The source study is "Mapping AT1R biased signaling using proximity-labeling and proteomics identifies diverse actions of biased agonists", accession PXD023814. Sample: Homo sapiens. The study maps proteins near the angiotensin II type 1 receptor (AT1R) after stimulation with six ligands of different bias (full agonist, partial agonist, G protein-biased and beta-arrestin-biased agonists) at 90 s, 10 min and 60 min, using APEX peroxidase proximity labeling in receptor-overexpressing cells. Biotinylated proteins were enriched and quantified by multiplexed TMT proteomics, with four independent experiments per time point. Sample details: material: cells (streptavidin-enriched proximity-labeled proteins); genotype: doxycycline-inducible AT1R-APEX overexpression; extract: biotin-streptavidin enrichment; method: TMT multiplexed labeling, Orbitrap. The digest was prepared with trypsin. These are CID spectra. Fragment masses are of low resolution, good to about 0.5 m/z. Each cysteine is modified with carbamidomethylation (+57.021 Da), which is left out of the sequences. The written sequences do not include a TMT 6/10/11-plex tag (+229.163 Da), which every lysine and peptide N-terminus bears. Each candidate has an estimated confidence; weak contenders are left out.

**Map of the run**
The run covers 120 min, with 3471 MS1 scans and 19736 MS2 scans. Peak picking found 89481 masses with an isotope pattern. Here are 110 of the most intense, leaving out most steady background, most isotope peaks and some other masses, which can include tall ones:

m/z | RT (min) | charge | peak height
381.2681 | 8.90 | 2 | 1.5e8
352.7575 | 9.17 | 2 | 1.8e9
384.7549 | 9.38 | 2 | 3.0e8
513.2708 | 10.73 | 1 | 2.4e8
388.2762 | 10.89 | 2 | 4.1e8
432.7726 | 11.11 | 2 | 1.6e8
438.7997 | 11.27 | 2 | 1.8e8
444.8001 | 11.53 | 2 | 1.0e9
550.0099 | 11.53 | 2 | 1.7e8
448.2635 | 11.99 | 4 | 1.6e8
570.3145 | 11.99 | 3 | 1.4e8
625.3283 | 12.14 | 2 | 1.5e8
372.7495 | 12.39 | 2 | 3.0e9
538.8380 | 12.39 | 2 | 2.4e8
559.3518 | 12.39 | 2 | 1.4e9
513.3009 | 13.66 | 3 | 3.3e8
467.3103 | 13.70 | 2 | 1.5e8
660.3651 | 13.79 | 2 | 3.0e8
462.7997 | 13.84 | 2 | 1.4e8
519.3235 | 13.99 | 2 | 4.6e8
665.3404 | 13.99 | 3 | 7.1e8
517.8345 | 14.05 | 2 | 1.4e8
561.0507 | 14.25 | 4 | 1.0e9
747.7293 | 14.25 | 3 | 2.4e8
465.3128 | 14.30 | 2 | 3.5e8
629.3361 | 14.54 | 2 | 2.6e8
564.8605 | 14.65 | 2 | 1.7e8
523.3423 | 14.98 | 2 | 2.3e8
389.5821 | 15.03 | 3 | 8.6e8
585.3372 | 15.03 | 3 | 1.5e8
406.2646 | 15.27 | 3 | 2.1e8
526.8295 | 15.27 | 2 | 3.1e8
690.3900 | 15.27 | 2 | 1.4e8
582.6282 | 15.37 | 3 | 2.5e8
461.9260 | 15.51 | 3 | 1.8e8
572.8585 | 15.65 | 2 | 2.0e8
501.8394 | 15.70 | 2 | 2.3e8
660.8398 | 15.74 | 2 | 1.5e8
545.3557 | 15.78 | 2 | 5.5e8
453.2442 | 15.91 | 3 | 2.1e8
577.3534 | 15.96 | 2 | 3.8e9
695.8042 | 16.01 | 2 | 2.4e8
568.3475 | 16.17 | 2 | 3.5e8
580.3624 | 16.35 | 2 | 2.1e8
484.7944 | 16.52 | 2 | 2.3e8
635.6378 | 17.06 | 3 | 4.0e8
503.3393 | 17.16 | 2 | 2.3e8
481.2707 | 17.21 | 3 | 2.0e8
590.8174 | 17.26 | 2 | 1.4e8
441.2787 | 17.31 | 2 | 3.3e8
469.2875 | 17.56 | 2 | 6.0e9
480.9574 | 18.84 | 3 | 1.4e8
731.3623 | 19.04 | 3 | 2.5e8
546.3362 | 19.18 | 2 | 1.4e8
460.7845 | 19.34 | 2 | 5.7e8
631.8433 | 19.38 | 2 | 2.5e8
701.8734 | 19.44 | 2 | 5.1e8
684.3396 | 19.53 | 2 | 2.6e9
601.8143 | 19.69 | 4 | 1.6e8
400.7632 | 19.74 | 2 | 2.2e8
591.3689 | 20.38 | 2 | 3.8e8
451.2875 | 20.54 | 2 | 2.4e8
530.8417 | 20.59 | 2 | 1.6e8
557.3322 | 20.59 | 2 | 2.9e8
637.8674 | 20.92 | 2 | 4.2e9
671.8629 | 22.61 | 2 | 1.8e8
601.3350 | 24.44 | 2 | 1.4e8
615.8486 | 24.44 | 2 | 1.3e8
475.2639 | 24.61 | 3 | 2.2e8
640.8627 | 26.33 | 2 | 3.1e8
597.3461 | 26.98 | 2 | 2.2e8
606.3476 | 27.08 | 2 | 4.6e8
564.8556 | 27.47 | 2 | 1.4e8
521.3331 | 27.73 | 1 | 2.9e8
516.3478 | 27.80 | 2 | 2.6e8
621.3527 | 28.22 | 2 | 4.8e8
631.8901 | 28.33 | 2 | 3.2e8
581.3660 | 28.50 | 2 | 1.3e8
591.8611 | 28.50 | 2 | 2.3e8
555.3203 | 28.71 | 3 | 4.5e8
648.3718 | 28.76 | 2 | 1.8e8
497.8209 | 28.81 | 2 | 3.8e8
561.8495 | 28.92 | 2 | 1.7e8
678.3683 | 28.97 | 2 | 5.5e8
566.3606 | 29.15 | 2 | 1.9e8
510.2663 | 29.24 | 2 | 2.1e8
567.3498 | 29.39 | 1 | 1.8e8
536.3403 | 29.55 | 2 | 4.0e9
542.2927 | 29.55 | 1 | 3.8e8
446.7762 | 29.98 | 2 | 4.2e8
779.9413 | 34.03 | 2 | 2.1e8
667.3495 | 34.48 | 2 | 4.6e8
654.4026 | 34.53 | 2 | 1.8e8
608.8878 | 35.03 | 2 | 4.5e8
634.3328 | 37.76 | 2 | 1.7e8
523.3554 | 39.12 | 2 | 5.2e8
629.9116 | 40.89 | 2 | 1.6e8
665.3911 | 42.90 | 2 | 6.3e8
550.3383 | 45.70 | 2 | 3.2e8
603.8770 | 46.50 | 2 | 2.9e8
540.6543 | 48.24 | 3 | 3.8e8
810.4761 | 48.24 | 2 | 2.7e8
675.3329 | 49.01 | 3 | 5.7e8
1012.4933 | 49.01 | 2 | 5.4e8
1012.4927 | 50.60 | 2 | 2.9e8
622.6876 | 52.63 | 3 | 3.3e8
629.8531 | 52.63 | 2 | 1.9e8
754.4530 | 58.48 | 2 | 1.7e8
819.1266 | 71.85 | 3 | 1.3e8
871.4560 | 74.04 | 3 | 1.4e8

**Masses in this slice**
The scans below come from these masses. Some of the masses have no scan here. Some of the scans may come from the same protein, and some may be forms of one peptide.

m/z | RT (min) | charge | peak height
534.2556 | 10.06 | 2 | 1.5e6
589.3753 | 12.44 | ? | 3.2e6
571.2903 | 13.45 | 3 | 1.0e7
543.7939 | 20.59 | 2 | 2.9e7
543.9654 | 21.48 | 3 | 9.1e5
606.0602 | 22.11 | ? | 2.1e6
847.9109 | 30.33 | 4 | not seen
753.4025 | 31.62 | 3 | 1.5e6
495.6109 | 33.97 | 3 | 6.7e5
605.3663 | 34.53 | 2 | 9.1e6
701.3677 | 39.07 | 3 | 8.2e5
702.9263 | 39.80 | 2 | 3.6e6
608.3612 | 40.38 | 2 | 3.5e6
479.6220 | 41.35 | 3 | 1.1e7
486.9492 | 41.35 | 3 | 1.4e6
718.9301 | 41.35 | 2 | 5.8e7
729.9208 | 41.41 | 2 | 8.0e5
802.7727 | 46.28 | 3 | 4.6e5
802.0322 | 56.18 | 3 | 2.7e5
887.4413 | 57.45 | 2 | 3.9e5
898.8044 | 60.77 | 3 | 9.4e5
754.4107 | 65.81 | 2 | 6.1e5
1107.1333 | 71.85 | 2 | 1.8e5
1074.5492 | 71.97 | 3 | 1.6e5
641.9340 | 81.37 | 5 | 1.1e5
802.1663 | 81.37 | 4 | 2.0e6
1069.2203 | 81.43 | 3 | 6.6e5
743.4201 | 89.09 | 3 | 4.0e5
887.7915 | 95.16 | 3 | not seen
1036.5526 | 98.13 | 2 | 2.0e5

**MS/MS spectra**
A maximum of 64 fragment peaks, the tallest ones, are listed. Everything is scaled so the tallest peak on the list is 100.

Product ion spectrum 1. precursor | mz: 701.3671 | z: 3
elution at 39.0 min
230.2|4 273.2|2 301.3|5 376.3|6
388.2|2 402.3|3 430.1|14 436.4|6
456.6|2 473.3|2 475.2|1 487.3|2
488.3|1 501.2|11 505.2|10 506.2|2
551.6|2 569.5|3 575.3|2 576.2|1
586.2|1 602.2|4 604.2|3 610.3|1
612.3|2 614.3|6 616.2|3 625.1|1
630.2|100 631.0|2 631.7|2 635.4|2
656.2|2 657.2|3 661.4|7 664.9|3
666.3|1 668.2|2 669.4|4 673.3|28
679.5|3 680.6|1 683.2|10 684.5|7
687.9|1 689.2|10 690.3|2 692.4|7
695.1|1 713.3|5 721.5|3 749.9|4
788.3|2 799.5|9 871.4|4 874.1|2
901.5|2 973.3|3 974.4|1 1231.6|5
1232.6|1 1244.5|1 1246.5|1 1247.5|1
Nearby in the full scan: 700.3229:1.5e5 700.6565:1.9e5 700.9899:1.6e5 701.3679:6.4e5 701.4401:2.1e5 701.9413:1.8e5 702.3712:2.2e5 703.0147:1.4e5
Likeliest peptide: GAEEEEVEEPLGVEK
How sure: 99%
Protein: Paralemmin-3 (PALM3, A6NDB9)
Peak annotations:
y7^2+: 501.2
y2: 505.2
b13^2+ or y12-H2O^2+: 799.5
y4: 661.4
y6^2+: 436.4
y1: 376.3
b9: 1231.6
b12^2+: 749.9
y6: 871.4
y3: 604.2
y10^2+: 679.5
b10^2+: 664.9
b11^2+: 721.5
y2 iso1: 506.2
b9 iso1: 1232.6

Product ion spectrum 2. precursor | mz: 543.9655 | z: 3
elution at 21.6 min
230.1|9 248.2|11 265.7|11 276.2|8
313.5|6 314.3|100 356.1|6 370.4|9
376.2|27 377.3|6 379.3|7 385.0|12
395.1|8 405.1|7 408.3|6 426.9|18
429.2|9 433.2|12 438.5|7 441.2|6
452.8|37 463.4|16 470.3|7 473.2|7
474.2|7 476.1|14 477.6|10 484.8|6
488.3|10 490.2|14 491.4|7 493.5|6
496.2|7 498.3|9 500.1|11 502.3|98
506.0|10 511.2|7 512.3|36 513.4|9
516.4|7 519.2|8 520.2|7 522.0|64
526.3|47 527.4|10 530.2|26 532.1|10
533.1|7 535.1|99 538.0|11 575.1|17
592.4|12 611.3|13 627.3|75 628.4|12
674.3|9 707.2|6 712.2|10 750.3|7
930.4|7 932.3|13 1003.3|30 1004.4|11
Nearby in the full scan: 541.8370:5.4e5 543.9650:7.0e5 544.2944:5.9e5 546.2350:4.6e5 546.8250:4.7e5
Likeliest peptide: M(ox)EGGHFVPPGK
How sure: 99%
Protein: 182 kDa tankyrase-1-binding protein (TNKS1BP1, Q9C0C2)
Peak annotations:
y4^2+: 314.3
a3: 535.1
b7^2+: 502.3
y4: 627.3
b6^2+: 452.8
y3-H2O: 512.3
b7: 1003.3
y1: 376.2
y3: 530.2
y2: 433.2
y4 iso1: 628.4
precursor-H2O^3+: 538.0
y3^2+: 265.7
b7 iso1: 1004.4
y7^2+: 506.0
y3-H2O iso1: 513.4
b5^2+: 379.3

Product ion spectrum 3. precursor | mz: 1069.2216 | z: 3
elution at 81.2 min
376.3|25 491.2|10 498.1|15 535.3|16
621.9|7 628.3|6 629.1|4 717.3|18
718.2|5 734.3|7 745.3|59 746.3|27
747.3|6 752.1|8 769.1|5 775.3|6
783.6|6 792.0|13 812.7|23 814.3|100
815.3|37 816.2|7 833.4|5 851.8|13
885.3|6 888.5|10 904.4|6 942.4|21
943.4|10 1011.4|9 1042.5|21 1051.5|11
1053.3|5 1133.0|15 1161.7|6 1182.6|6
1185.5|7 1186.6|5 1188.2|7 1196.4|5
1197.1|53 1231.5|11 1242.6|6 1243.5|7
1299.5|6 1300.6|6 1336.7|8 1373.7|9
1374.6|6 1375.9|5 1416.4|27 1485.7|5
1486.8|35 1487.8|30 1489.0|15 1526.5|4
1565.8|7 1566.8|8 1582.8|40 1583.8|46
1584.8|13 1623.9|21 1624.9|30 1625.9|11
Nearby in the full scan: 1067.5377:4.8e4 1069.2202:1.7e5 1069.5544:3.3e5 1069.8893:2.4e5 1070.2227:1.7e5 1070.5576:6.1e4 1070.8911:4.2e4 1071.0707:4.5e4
Likeliest peptide: GFTPIPGTIEMLHPWNNEGAPPEDK
How sure: 99%
Protein: Desmoglein-2 (DSG2, Q14126)
Peak annotations:
y5: 814.3
b5: 745.3
y12 iso1: 1583.8
y12: 1582.8
y5 iso1: 815.3
b12: 1486.8
b12 iso1: 1487.8
b5 iso1: 746.3
y1: 376.3
b13^2+: 812.7
b13: 1623.9
y7: 942.4
y4: 717.3
b3: 535.3
b18^2+: 1133.0
y12^2+: 792.0
y20^2+: 1231.5
y2: 491.2
y7 iso1: 943.4
b16^2+: 1011.4
b11: 1373.7
y9: 1185.5
y19^2+: 1182.6
b10: 1242.6
y10 iso1: 1300.6
y6: 885.3
y10: 1299.5
b11 iso1: 1374.6
y11: 1485.7
y4 iso1: 718.2
y8-H2O: 1053.3
y9 iso1: 1186.6

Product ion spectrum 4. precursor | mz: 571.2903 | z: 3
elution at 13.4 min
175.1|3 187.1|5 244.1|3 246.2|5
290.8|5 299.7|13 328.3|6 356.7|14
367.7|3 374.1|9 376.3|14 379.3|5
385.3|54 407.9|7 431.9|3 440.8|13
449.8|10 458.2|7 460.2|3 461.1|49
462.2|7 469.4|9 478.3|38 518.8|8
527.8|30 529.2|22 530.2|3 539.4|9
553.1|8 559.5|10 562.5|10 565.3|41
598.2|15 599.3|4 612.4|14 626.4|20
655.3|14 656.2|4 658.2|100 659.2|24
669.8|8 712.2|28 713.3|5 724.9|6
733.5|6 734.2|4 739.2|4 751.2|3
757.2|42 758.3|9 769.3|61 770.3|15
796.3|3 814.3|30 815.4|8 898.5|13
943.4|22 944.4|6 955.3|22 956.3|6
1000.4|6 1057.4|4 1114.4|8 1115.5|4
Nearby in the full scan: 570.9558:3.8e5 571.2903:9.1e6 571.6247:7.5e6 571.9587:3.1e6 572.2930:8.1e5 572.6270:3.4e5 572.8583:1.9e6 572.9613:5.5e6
Likeliest peptide: DLAEVGEGGGHSQAR
How sure: 99%
Protein: 182 kDa tankyrase-1-binding protein (TNKS1BP1, Q9C0C2)
Peak annotations:
b4: 658.2
y8 or b14^2+: 769.3
y8^2+: 385.3
y4: 461.1
b5: 757.2
precursor-H2O^3+: 565.3
y10^2+: 478.3
b6: 814.3
y11^2+: 527.8
y7: 712.2
b4 iso1: 659.2
y10: 955.3
b7: 943.4
b3: 529.2
b11^2+: 626.4
y5: 598.2
y7^2+: 356.7
y6: 655.3
y9-H2O^2+: 440.8
y5^2+: 299.7
y9^2+: 449.8
y3: 374.1
b5 iso1: 758.3
y10-H2O^2+: 469.4
y11-H2O^2+: 518.8
b12^2+: 669.8
b6 iso1: 815.4
b10: 1114.4
b2: 458.2
y4 iso1: 462.2
b7 iso1: 944.4
y10 iso1: 956.3
b8: 1000.4
b13-H2O^2+: 724.9
y2: 246.2
y7 iso1: 713.3
b5-H2O: 739.2
y6 iso1: 656.2
b10 iso1: 1115.5
b9: 1057.4
y5 iso1: 599.3
b3 iso1: 530.2
y1: 175.1
y8-H2O: 751.2
b6-H2O: 796.3

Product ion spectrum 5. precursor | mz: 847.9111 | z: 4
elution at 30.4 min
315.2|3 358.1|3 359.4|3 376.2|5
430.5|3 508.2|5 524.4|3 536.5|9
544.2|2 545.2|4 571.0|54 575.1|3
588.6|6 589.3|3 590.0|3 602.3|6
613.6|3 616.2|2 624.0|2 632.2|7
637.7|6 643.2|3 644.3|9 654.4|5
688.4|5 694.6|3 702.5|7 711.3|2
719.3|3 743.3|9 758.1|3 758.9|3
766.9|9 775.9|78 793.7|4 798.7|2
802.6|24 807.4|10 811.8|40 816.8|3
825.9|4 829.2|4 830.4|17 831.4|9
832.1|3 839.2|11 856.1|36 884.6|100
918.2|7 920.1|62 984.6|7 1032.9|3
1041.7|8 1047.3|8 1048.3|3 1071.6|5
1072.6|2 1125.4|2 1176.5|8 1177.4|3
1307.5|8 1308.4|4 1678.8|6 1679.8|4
Likeliest peptide: EGSESQAEEMNEAGPPLEANTETRPEK
How sure: 99%
Protein: Paralemmin-3 (PALM3, A6NDB9)
Peak annotations:
y14^2+: 884.6
b12^2+: 775.9
y15^2+: 920.1
y13^3+: 571.0
b13^2+: 811.8
y13^2+: 856.1
b6-NH3: 830.4
y12^2+: 807.4
b12-H2O^2+: 766.9
y7-H2O^2+: 536.5
b6-NH3 iso1: 831.4
b10: 1307.5
y17^2+: 1041.7
b9: 1176.5
b8: 1047.3
b4: 632.2
b7: 918.2
b14: 1678.8
y7-H2O: 1071.6
y1: 376.2
b10 iso1: 1308.4
y7^2+: 545.2
b14 iso1: 1679.8
b9 iso1: 1177.4
b5: 719.3
b8 iso1: 1048.3
y11^2+: 758.9
y1-H2O: 358.1
y7-H2O iso1: 1072.6

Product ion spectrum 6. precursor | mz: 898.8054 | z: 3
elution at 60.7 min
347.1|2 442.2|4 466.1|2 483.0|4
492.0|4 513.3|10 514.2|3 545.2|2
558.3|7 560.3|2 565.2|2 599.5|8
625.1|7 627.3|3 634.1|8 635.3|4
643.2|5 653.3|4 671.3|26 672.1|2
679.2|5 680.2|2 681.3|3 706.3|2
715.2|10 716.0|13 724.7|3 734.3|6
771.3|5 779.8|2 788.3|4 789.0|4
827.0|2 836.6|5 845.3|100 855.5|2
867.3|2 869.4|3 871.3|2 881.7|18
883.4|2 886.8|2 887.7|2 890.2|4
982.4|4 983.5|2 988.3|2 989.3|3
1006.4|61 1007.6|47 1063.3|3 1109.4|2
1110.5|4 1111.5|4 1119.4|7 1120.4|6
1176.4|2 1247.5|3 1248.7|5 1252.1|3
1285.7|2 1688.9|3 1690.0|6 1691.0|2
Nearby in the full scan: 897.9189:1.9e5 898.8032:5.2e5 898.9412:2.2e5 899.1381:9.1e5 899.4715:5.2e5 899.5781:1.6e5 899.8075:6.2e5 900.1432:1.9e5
Likeliest peptide: VLAPASTLQSSYQIPTENSMTAR
How sure: 99%
Protein: Desmoglein-2 (DSG2, Q14126)
Peak annotations:
b14^2+: 845.3
y9: 1006.4
b3: 513.3
b12-H2O^2+: 715.2
y10: 1119.4
y10 iso1: 1120.4
y6: 679.2
b13^2+: 788.3
b9: 1110.5
b8: 982.4
b9 iso1: 1111.5
b2: 442.2
b3 iso1: 514.2
y11: 1247.5
y9-NH3: 989.3
b7: 869.4
b14: 1688.9
b5: 681.3
y9-H2O: 988.3
b8 iso1: 983.5
y3: 347.1
y10^2+: 560.3
y5: 565.2
y6 iso1: 680.2

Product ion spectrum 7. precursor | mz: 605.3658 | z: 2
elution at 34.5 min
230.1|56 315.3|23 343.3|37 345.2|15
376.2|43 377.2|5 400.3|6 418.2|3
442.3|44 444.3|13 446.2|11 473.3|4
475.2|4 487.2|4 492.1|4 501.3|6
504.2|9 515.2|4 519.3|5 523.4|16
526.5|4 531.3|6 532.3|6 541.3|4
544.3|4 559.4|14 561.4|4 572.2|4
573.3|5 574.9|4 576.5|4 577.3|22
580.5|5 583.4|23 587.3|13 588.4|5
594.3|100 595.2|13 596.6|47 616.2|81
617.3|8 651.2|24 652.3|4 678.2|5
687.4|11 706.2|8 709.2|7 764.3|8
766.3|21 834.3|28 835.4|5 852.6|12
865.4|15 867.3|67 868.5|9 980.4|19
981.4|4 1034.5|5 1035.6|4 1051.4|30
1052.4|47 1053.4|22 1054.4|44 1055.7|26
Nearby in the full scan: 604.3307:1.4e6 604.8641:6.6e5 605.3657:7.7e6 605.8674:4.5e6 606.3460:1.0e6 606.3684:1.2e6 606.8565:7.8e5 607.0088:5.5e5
Likeliest peptide: ITGDAFK
How sure: 99%
Protein: Far upstream element-binding protein 3 (FUBP3, Q96I24)
Peak annotations:
y3: 594.3
b4: 616.2
y6: 867.3
precursor-H2O^2+: 596.6
y1: 376.2
b1: 343.3
b6: 834.3
a1: 315.3
y3-NH3: 577.3
y5: 766.3
y2: 523.4
b2: 444.3
y3 iso1: 595.2
b5: 687.4
b4 iso1: 617.3
y4: 709.2
b3: 501.3
y1 iso1: 377.2
b6 iso1: 835.4
a3: 473.3

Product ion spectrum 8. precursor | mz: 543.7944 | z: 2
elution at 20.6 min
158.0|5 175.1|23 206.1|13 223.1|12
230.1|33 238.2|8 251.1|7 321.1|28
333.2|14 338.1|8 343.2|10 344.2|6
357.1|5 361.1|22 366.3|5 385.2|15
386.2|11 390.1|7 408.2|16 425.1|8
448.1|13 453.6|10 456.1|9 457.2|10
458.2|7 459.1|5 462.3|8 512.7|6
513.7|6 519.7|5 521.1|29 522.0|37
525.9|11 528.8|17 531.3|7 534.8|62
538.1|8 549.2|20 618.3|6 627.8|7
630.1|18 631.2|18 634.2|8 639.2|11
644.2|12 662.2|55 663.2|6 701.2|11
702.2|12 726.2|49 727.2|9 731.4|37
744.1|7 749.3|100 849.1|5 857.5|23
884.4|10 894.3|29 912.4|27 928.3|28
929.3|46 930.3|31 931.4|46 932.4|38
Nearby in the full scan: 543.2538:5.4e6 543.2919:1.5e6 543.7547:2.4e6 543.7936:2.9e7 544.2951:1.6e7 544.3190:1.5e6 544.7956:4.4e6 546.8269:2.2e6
Likeliest peptide: MSTLSYR
How sure: 99%
Protein: Type-1 angiotensin II receptor (AGTR1, P30556)
Peak annotations:
b5: 749.3
precursor-H2O^2+: 534.8
b4: 662.2
y6: 726.2
b6-H2O: 894.3
y2-NH3: 321.1
b6: 912.4
y1: 175.1
b1: 361.1
b3: 549.2
a1: 333.2
b2: 448.1
b4-H2O: 644.2
y5: 639.2
a6: 884.4
y6 iso1: 727.2
y4: 538.1
y2: 338.1
y3: 425.1
b3-H2O: 531.3
b4 iso1: 663.2
y1-NH3: 158.0

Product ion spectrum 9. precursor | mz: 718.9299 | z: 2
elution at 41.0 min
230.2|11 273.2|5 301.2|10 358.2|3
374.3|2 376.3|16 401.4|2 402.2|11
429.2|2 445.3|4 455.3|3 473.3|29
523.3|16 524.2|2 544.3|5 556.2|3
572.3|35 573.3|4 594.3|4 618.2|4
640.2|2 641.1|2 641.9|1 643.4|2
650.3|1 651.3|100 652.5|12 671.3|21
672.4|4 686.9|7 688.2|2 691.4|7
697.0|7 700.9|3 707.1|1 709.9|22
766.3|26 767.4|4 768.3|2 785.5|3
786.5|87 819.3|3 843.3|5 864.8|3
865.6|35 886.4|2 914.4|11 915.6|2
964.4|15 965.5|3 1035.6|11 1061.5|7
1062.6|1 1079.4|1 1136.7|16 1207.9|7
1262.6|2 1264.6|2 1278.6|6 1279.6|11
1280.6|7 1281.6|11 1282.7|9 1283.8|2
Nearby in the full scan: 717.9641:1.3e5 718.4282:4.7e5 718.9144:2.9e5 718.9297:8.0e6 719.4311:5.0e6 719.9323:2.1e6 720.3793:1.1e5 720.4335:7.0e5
Likeliest peptide: ATAVVDGAFK
How sure: 99%
Protein: Peroxiredoxin-2 (PRDX2, P32119)
Peak annotations:
y4: 651.3
b6: 786.5
b4: 572.3
y6: 865.6
b3: 473.3
y5: 766.3
precursor-H2O^2+: 709.9
b5: 671.3
y9: 1136.7
y2: 523.3
y1: 376.3
y7: 964.4
y4 iso1: 652.5
b8: 914.4
y8: 1035.6
b2: 402.2
b1: 301.2
b9: 1061.5
b7: 843.3
a4: 544.3
a1: 273.2
y3: 594.3
b4 iso1: 573.3
y5 iso1: 767.4
b5 iso1: 672.4
a3: 445.3
y1-H2O: 358.2
y7 iso1: 965.5
b3-H2O: 455.3
a2: 374.3
y2 iso1: 524.2
b8 iso1: 915.6
b9 iso1: 1062.6

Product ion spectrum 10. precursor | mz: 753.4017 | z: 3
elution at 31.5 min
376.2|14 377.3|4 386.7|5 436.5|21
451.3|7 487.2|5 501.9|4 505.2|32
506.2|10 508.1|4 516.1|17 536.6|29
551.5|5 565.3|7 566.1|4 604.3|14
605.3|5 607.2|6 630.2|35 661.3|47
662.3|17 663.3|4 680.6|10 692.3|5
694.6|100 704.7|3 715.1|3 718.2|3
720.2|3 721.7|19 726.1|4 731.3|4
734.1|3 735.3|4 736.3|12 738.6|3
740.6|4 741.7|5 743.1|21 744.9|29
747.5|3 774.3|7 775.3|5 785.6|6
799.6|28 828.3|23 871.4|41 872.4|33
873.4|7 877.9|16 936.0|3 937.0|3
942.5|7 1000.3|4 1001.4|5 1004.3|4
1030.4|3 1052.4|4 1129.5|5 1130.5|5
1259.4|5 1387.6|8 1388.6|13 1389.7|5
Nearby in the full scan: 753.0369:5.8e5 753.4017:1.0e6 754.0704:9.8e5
Compared with scan 1, this peptide measures about 156.10 Da heavier. Shared peaks include scan 1's y1, y2, y3, y4, y6 and y6^2+. Moved by the same mass, divided by the ion's charge: scan 1's b9 to 1387.6 (b10 here), b10^2+ to 743.1 (b11^2+ here), b12^2+ to 828.3 (b13^2+ here).
Likeliest peptide: RGAEEEEVEEPLGVEK
How sure: 99%
Protein: Paralemmin-3 (PALM3, A6NDB9)
Peak annotations:
b10^2+: 694.6
y4: 661.3
y6: 871.4
b9^2+: 630.2
y2: 505.2
b12^2+ or y12-H2O^2+: 799.6
b13^2+: 828.3
b11^2+: 743.1
y6^2+: 436.5
y4 iso1: 662.3
b7^2+: 516.1
b14^2+: 877.9
y1: 376.2
y3: 604.3
y2 iso1: 506.2
b10: 1387.6
b6^2+: 451.3
y3 iso1: 605.3
y2-H2O: 487.2
b5^2+: 386.7
y1 iso1: 377.3
b7: 1030.4

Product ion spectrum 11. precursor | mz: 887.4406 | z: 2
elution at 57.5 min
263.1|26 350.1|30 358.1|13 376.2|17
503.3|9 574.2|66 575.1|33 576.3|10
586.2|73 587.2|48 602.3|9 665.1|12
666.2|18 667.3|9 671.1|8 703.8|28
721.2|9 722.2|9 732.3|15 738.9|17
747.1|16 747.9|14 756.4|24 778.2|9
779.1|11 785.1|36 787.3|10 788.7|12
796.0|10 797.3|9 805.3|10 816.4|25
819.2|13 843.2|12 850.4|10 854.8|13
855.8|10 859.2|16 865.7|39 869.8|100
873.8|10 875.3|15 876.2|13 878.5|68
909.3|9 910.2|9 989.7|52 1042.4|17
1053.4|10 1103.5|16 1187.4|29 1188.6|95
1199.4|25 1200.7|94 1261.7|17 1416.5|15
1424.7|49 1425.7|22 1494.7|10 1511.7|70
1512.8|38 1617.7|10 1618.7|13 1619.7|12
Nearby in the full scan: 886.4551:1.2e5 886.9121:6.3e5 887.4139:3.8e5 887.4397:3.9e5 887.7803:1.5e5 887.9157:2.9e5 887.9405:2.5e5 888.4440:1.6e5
Likeliest peptide: CLTQSGINGTYSPF
How sure: 99%
Protein: Grancalcin (GCA, P28676)
Peak annotations:
b12: 1511.7
precursor-H2O^2+: 878.5
b7: 989.7
b11: 1424.7
b12 iso1: 1512.8
y7: 785.1
y3: 350.1
y2: 263.1
b11 iso1: 1425.7
y10: 1042.4
b10: 1261.7
b8: 1103.5
b4: 732.3
b12-NH3: 1494.7
b2: 503.3
y6: 671.1

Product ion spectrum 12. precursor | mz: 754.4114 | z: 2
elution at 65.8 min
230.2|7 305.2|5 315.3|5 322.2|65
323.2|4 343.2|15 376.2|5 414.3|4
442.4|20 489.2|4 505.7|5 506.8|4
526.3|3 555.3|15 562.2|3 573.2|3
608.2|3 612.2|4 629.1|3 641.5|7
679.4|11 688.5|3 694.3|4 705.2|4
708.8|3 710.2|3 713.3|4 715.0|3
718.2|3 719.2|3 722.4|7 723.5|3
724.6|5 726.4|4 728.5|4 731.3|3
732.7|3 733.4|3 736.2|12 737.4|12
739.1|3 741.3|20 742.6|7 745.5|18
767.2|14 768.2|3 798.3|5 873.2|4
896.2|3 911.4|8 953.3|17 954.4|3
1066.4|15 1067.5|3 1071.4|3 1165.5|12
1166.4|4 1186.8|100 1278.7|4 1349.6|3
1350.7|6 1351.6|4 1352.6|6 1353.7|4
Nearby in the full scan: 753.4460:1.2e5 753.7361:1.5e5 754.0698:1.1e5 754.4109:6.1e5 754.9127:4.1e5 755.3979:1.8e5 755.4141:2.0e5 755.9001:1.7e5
Likeliest peptide: LVLGEGLCDFR
How sure: 99%
Protein: Rab11 family-interacting protein 1 (RAB11FIP1, Q6WKZ4)
Peak annotations:
b9: 1186.8
y2: 322.2
b2: 442.4
b5: 741.3
precursor-H2O^2+: 745.5
y8: 953.3
b3: 555.3
y9: 1066.4
b1: 343.2
y6: 767.2
y10: 1165.5
b7: 911.4
b6: 798.3
a2: 414.3
b4: 612.2
a5: 713.3
y10 iso1: 1166.4
b8: 1071.4
y8 iso1: 954.4
y5: 710.2
y7: 896.2
y6 iso1: 768.2
y9 iso1: 1067.5

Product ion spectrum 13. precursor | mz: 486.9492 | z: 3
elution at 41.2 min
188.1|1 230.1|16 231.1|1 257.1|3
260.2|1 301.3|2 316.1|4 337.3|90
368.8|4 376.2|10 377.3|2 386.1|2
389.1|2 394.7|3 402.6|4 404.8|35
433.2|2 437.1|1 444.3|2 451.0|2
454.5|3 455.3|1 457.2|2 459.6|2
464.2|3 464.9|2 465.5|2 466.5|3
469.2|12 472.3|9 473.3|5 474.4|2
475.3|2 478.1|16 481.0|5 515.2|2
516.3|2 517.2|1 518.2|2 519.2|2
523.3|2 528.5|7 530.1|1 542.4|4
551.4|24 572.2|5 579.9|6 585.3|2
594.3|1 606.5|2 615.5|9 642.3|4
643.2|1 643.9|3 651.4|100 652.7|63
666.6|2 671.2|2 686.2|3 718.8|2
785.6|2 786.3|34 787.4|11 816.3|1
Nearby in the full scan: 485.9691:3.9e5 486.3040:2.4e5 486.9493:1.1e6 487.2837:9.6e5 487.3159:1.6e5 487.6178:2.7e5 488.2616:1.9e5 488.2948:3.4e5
Compared with scan 9, the neutral mass is about 21.98 Da heavier. The peaks in common include that scan's b1, b4, y1, y2 and y4.
Likeliest peptide: ATAVVDGAFK + a sodium ion in place of a proton (+21.982 Da) (site open)
How sure: 90%
Protein: Peroxiredoxin-2 (PRDX2, P32119)
Peak annotations:
y4: 651.4
b6^2+: 404.8
b8^2+: 469.2
y1: 376.2
y9^2+: 579.9
b4: 572.2
b9^2+: 542.4
y5^2+: 394.7
b1: 301.3
b7^2+: 433.2
y2: 523.3
y1 iso1: 377.3

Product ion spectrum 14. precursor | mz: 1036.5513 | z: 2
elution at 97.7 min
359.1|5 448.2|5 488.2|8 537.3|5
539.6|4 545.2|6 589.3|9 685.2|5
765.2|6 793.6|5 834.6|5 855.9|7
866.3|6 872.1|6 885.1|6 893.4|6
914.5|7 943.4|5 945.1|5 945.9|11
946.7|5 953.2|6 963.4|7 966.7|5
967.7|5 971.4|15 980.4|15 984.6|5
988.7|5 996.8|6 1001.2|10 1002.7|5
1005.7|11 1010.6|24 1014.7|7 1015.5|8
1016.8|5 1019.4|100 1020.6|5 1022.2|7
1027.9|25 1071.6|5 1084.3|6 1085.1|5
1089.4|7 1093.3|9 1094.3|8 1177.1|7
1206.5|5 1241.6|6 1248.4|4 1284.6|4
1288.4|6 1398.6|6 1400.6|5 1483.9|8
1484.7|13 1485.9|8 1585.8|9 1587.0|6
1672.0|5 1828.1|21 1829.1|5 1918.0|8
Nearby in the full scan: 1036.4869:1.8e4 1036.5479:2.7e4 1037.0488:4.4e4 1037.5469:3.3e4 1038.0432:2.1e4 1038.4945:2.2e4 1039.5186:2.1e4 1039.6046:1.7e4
Likeliest peptide: EETPFFLLTGYALDAR
How sure: 90%
Protein: Desmoglein-2 (DSG2, Q14126)
Peak annotations:
b6: 980.4
b7: 1093.3
b3: 589.3
b2: 488.2
b7 iso1: 1094.3
y13: 1483.9
y8: 866.3
y5: 545.2
y7: 765.2
b1: 359.1
b8: 1206.5

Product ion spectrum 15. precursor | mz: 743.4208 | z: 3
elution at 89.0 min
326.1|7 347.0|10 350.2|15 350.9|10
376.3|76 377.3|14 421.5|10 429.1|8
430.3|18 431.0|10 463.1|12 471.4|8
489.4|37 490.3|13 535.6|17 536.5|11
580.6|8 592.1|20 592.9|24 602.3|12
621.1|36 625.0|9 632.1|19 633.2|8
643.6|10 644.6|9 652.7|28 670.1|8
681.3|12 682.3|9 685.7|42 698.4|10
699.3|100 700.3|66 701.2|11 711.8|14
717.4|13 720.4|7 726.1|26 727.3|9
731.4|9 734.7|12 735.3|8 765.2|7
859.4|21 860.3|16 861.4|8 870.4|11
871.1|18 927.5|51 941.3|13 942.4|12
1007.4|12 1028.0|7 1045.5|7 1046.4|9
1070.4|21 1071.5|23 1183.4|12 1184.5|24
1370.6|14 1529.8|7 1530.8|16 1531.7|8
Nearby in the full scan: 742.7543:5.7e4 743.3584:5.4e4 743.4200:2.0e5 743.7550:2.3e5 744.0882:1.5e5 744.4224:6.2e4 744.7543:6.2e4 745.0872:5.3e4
Likeliest peptide: LECLPVELGECPLLK
How sure: 99%
Protein: Volume-regulated anion channel subunit LRRC8A (LRRC8A, Q8IWT6)
Peak annotations:
y4: 699.3
y1: 376.3
b10^2+: 685.7
y2: 489.4
b9^2+: 621.1
y5: 859.4
b7: 1070.4
b8^2+: 592.1
b3: 632.1
y5^2+: 430.3
b7^2+: 535.6
y4^2+: 350.2
y1 iso1: 377.3
b6: 941.3
y2 iso1: 490.3
y4-H2O: 681.3
b8: 1183.4
y3: 602.3
b3 iso1: 633.2
y7: 1045.5
b11^2+: 765.2
b11: 1529.8

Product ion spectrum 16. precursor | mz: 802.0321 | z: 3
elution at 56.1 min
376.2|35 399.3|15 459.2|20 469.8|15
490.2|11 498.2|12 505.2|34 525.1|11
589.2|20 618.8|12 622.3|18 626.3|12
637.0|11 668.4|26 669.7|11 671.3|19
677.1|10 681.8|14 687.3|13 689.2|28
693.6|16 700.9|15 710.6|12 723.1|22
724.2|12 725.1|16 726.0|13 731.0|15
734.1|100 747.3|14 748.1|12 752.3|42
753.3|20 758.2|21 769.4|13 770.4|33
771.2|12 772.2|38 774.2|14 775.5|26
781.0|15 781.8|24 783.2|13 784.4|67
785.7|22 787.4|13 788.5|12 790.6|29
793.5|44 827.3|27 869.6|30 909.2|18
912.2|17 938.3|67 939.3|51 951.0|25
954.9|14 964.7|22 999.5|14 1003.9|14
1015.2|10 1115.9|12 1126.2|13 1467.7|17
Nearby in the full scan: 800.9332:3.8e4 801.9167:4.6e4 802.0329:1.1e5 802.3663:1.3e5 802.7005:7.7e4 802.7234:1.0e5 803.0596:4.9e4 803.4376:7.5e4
Likeliest peptide: CAQYWPDQGCWTYGNIR
How sure: 99%
Protein: Receptor-type tyrosine-protein phosphatase alpha (PTPRA, P18433)
Peak annotations:
y12^2+: 734.1
b5: 938.3
b5 iso1: 939.3
b4: 752.3
y13^2+: 827.3
b9^2+: 668.4
b3: 589.2
b4 iso1: 753.3
y4: 459.2
y5: 622.3
b16^2+: 1115.9

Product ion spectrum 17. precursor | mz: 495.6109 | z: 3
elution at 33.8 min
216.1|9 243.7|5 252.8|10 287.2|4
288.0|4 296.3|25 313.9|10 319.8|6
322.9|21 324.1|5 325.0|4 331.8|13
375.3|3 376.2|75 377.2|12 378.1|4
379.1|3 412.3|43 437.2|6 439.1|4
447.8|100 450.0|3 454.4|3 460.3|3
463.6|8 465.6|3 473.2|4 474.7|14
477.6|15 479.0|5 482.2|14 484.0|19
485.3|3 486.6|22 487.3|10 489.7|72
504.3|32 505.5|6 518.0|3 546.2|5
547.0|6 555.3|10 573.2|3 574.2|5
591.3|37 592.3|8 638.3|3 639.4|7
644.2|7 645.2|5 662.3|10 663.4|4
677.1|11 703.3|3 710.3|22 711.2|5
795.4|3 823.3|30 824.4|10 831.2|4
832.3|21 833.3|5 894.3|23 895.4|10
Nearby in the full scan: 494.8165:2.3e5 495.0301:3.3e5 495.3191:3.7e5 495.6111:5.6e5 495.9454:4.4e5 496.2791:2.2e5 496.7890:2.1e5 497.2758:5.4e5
Likeliest peptide: GMEYLASQK
How sure: 99%
Protein: Fibroblast growth factor receptor 2 (FGFR2, P21802) (or a close relative)
Peak annotations:
b6^2+: 447.8
y1: 376.2
precursor-H2O^3+: 489.7
b5^2+: 412.3
y3: 591.3
y2: 504.3
b5: 823.3
y3^2+: 296.3
b6: 894.3
b4: 710.3
y4-H2O^2+: 322.9
b7-H2O^2+: 482.2
y4^2+: 331.8
y1 iso1: 377.2
y2^2+: 252.8
b5 iso1: 824.4
b8^2+: 555.3
b6 iso1: 895.4
y4: 662.3
y3 iso1: 592.3
b4 iso1: 711.2
y3-NH3: 574.2
b1: 287.2
y4 iso1: 663.4

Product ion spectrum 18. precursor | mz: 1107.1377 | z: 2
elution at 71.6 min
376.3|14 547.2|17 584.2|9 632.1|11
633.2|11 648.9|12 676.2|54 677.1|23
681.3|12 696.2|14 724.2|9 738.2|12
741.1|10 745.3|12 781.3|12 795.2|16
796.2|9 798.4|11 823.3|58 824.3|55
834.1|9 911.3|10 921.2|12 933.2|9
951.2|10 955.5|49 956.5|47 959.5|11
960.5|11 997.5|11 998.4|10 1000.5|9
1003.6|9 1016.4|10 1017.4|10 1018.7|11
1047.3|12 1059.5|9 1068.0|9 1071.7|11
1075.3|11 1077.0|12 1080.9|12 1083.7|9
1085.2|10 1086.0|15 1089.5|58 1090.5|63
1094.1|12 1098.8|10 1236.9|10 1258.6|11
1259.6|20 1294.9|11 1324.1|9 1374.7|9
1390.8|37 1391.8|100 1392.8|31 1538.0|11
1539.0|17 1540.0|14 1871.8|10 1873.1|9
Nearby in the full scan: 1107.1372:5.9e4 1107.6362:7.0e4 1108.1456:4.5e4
Likeliest peptide: STEEFPPLQPILQQK
How sure: 98%
Protein: Integrin alpha-4 (ITGA4, P13612)
Peak annotations:
b5: 823.3
b4: 676.2
y6: 955.5
y10: 1390.8
b4 iso1: 677.1
b3: 547.2
y1: 376.3
y4: 745.3
b9: 1258.6
b7: 1017.4
y12^2+: 834.1
y7: 1083.7

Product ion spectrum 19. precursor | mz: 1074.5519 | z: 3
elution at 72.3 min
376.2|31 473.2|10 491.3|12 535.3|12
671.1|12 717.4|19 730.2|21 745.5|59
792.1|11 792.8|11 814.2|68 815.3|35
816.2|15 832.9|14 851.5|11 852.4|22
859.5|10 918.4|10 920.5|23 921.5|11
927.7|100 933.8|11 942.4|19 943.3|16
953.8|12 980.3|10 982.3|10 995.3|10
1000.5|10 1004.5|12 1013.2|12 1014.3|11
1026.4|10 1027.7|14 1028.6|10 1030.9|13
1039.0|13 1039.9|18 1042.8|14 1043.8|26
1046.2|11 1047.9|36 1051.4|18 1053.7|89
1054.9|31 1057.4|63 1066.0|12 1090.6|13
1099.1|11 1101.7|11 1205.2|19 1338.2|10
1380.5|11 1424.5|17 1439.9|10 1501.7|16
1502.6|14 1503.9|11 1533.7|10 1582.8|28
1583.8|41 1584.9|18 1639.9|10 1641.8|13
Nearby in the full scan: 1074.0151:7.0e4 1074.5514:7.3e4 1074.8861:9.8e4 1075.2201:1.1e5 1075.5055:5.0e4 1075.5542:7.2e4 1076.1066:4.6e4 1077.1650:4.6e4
Compared with scan 3, this peptide measures about 15.99 Da heavier. Recurring here: that scan's b5, y1, y2, y4, y5, y7, y12 and y12^2+. Shifted by that mass: that scan's b13 to 1639.9.
Likeliest peptide: GFTPIPGTIEM(ox)LHPWNNEGAPPEDK
How sure: 90%
Protein: Desmoglein-2 (DSG2, Q14126)
Peak annotations:
y5: 814.2
b5: 745.5
y5 iso1: 815.3
y1: 376.2
y12: 1582.8
y7: 942.4
y4: 717.4
y2: 491.3
b3: 535.3
y12^2+: 792.1
y13-H2O^2+: 851.5
b13: 1639.9
b8: 1000.5
y2-H2O: 473.2

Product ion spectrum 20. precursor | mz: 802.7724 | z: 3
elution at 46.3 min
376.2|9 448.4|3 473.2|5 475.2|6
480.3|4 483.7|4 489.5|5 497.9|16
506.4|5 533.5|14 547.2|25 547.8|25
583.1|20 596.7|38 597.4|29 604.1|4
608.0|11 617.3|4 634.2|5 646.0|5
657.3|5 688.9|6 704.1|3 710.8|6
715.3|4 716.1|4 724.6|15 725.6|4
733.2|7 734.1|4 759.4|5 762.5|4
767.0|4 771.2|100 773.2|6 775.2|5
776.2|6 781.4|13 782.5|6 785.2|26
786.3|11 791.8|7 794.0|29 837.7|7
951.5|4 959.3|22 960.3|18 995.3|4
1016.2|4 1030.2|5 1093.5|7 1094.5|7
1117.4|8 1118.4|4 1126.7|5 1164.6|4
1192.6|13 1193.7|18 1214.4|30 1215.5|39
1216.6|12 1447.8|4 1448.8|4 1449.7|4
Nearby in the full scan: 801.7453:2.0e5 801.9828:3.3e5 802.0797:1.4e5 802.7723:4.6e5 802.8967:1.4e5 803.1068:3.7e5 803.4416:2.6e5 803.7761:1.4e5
Likeliest peptide: SRPPMPVVVPSAPEVQETTR
How sure: 99%
Protein: Neogenin (NEO1, Q92859)
Peak annotations:
b9^2+: 596.7
y11: 1214.4
b8^2+: 547.2
y8: 959.3
b7^2+: 497.9
b12^2+: 724.6
b5-NH3: 781.4
b9: 1192.6
y11^2+: 608.0
y10: 1117.4
y6: 733.2
b8: 1093.5
b11^2+: 688.9
b5-NH3 iso1: 782.5
y5: 634.2
y12^2+: 657.3
b2: 473.2
y9: 1030.2
y10 iso1: 1118.4
b12 iso1: 1448.8
b12: 1447.8
y8^2+: 480.3
y6 iso1: 734.1
a9: 1164.6

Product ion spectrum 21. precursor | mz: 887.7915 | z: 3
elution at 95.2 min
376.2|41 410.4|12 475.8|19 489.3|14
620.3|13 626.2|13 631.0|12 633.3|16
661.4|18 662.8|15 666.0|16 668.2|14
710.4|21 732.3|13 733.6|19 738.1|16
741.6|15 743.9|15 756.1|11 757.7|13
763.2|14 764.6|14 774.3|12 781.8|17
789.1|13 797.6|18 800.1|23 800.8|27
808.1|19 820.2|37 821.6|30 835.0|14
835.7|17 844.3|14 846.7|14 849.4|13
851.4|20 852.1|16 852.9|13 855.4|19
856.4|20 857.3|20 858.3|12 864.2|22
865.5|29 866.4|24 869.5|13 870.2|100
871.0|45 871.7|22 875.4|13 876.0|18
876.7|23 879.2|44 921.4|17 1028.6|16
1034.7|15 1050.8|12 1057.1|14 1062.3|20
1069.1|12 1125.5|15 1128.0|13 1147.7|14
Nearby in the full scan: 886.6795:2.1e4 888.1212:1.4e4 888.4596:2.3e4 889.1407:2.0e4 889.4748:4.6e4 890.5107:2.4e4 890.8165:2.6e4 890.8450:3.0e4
Likeliest peptide: not identified

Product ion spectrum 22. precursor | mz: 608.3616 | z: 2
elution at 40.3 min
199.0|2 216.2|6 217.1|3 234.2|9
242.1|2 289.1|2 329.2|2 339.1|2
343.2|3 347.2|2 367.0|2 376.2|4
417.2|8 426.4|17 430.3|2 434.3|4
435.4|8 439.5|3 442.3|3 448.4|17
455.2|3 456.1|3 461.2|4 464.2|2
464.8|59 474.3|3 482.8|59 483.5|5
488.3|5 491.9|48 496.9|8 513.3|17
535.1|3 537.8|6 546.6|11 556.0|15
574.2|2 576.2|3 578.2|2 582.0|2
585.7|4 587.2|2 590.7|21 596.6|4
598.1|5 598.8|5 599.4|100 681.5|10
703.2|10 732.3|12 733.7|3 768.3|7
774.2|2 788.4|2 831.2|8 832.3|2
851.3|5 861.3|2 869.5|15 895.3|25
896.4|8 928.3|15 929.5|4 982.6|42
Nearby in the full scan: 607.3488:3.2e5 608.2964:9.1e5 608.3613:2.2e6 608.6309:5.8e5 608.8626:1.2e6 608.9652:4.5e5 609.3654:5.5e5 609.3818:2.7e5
Against scan 6, the neutral mass is about 1478.69 Da lighter. Shared peaks include scan 6's b2, b3, b5, b7 and b8.
Likeliest peptide: VLAPASTLQS
How sure: 99%
Protein: Desmoglein-2 (DSG2, Q14126)
Peak annotations:
precursor-H2O^2+: 599.4
b8: 982.6
y4: 448.4
b3: 513.3
b7: 869.5
y7: 703.2
b5: 681.5
y2: 234.2
y2-H2O: 216.2
b2: 442.3
y3: 347.2

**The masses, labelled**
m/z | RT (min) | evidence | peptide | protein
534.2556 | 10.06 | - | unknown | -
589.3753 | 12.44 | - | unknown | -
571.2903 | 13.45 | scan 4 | DLAEVGEGGGHSQAR | TNKS1BP1
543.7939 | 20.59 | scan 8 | MSTLSYR | AGTR1
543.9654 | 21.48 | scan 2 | M(ox)EGGHFVPPGK | TNKS1BP1
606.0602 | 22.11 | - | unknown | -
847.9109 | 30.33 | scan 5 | EGSESQAEEMNEAGPPLEANTETRPEK | PALM3
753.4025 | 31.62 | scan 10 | RGAEEEEVEEPLGVEK | PALM3
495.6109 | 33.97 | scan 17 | GMEYLASQK | FGFR2 (or a close relative)
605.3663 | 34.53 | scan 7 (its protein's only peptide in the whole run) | ITGDAFK | FUBP3 (rests on one peptide)
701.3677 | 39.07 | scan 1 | GAEEEEVEEPLGVEK | PALM3
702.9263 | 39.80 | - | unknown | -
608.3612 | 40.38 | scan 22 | VLAPASTLQS | DSG2
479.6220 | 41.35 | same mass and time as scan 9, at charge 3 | ATAVVDGAFK | PRDX2
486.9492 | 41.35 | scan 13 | ATAVVDGAFK with a sodium ion in place of a proton (+21.982 Da); the site is not settled | PRDX2
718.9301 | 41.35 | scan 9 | ATAVVDGAFK | PRDX2
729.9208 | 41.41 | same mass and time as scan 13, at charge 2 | ATAVVDGAFK, carrying a sodium ion in place of a proton (+21.982 Da) at an undetermined site | PRDX2
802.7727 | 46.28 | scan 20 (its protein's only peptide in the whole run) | SRPPMPVVVPSAPEVQETTR | NEO1 (rests on one peptide)
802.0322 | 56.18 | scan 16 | CAQYWPDQGCWTYGNIR | PTPRA
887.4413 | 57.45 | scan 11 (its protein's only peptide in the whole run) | CLTQSGINGTYSPF | GCA (rests on one peptide)
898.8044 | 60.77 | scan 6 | VLAPASTLQSSYQIPTENSMTAR | DSG2
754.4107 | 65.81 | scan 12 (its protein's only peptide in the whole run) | LVLGEGLCDFR | RAB11FIP1 (rests on one peptide)
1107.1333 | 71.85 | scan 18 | STEEFPPLQPILQQK | ITGA4
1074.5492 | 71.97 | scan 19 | GFTPIPGTIEM(ox)LHPWNNEGAPPEDK | DSG2
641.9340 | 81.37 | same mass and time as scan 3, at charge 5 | GFTPIPGTIEMLHPWNNEGAPPEDK | DSG2
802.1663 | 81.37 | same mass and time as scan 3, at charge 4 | GFTPIPGTIEMLHPWNNEGAPPEDK | DSG2
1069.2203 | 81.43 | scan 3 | GFTPIPGTIEMLHPWNNEGAPPEDK | DSG2
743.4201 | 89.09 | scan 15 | LECLPVELGECPLLK | LRRC8A
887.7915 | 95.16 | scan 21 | unknown | -
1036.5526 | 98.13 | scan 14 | EETPFFLLTGYALDAR | DSG2

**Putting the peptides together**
- Scans 1, 5 and 10: 3 peptides of Paralemmin-3 (PALM3, A6NDB9). These scans cover residues 475-490 and 546-572 of its 673 residues.
- Scans 2 and 4: 2 peptides of 182 kDa tankyrase-1-binding protein (TNKS1BP1, Q9C0C2). These scans cover residues 1143-1153 and 1237-1251 of its 1729 residues.
- Scans 3, 6, 14, 19 and 22: 4 peptides of Desmoglein-2 (DSG2, Q14126). These scans cover residues 120-135, 643-667 and 1050-1072 of its 1118 residues.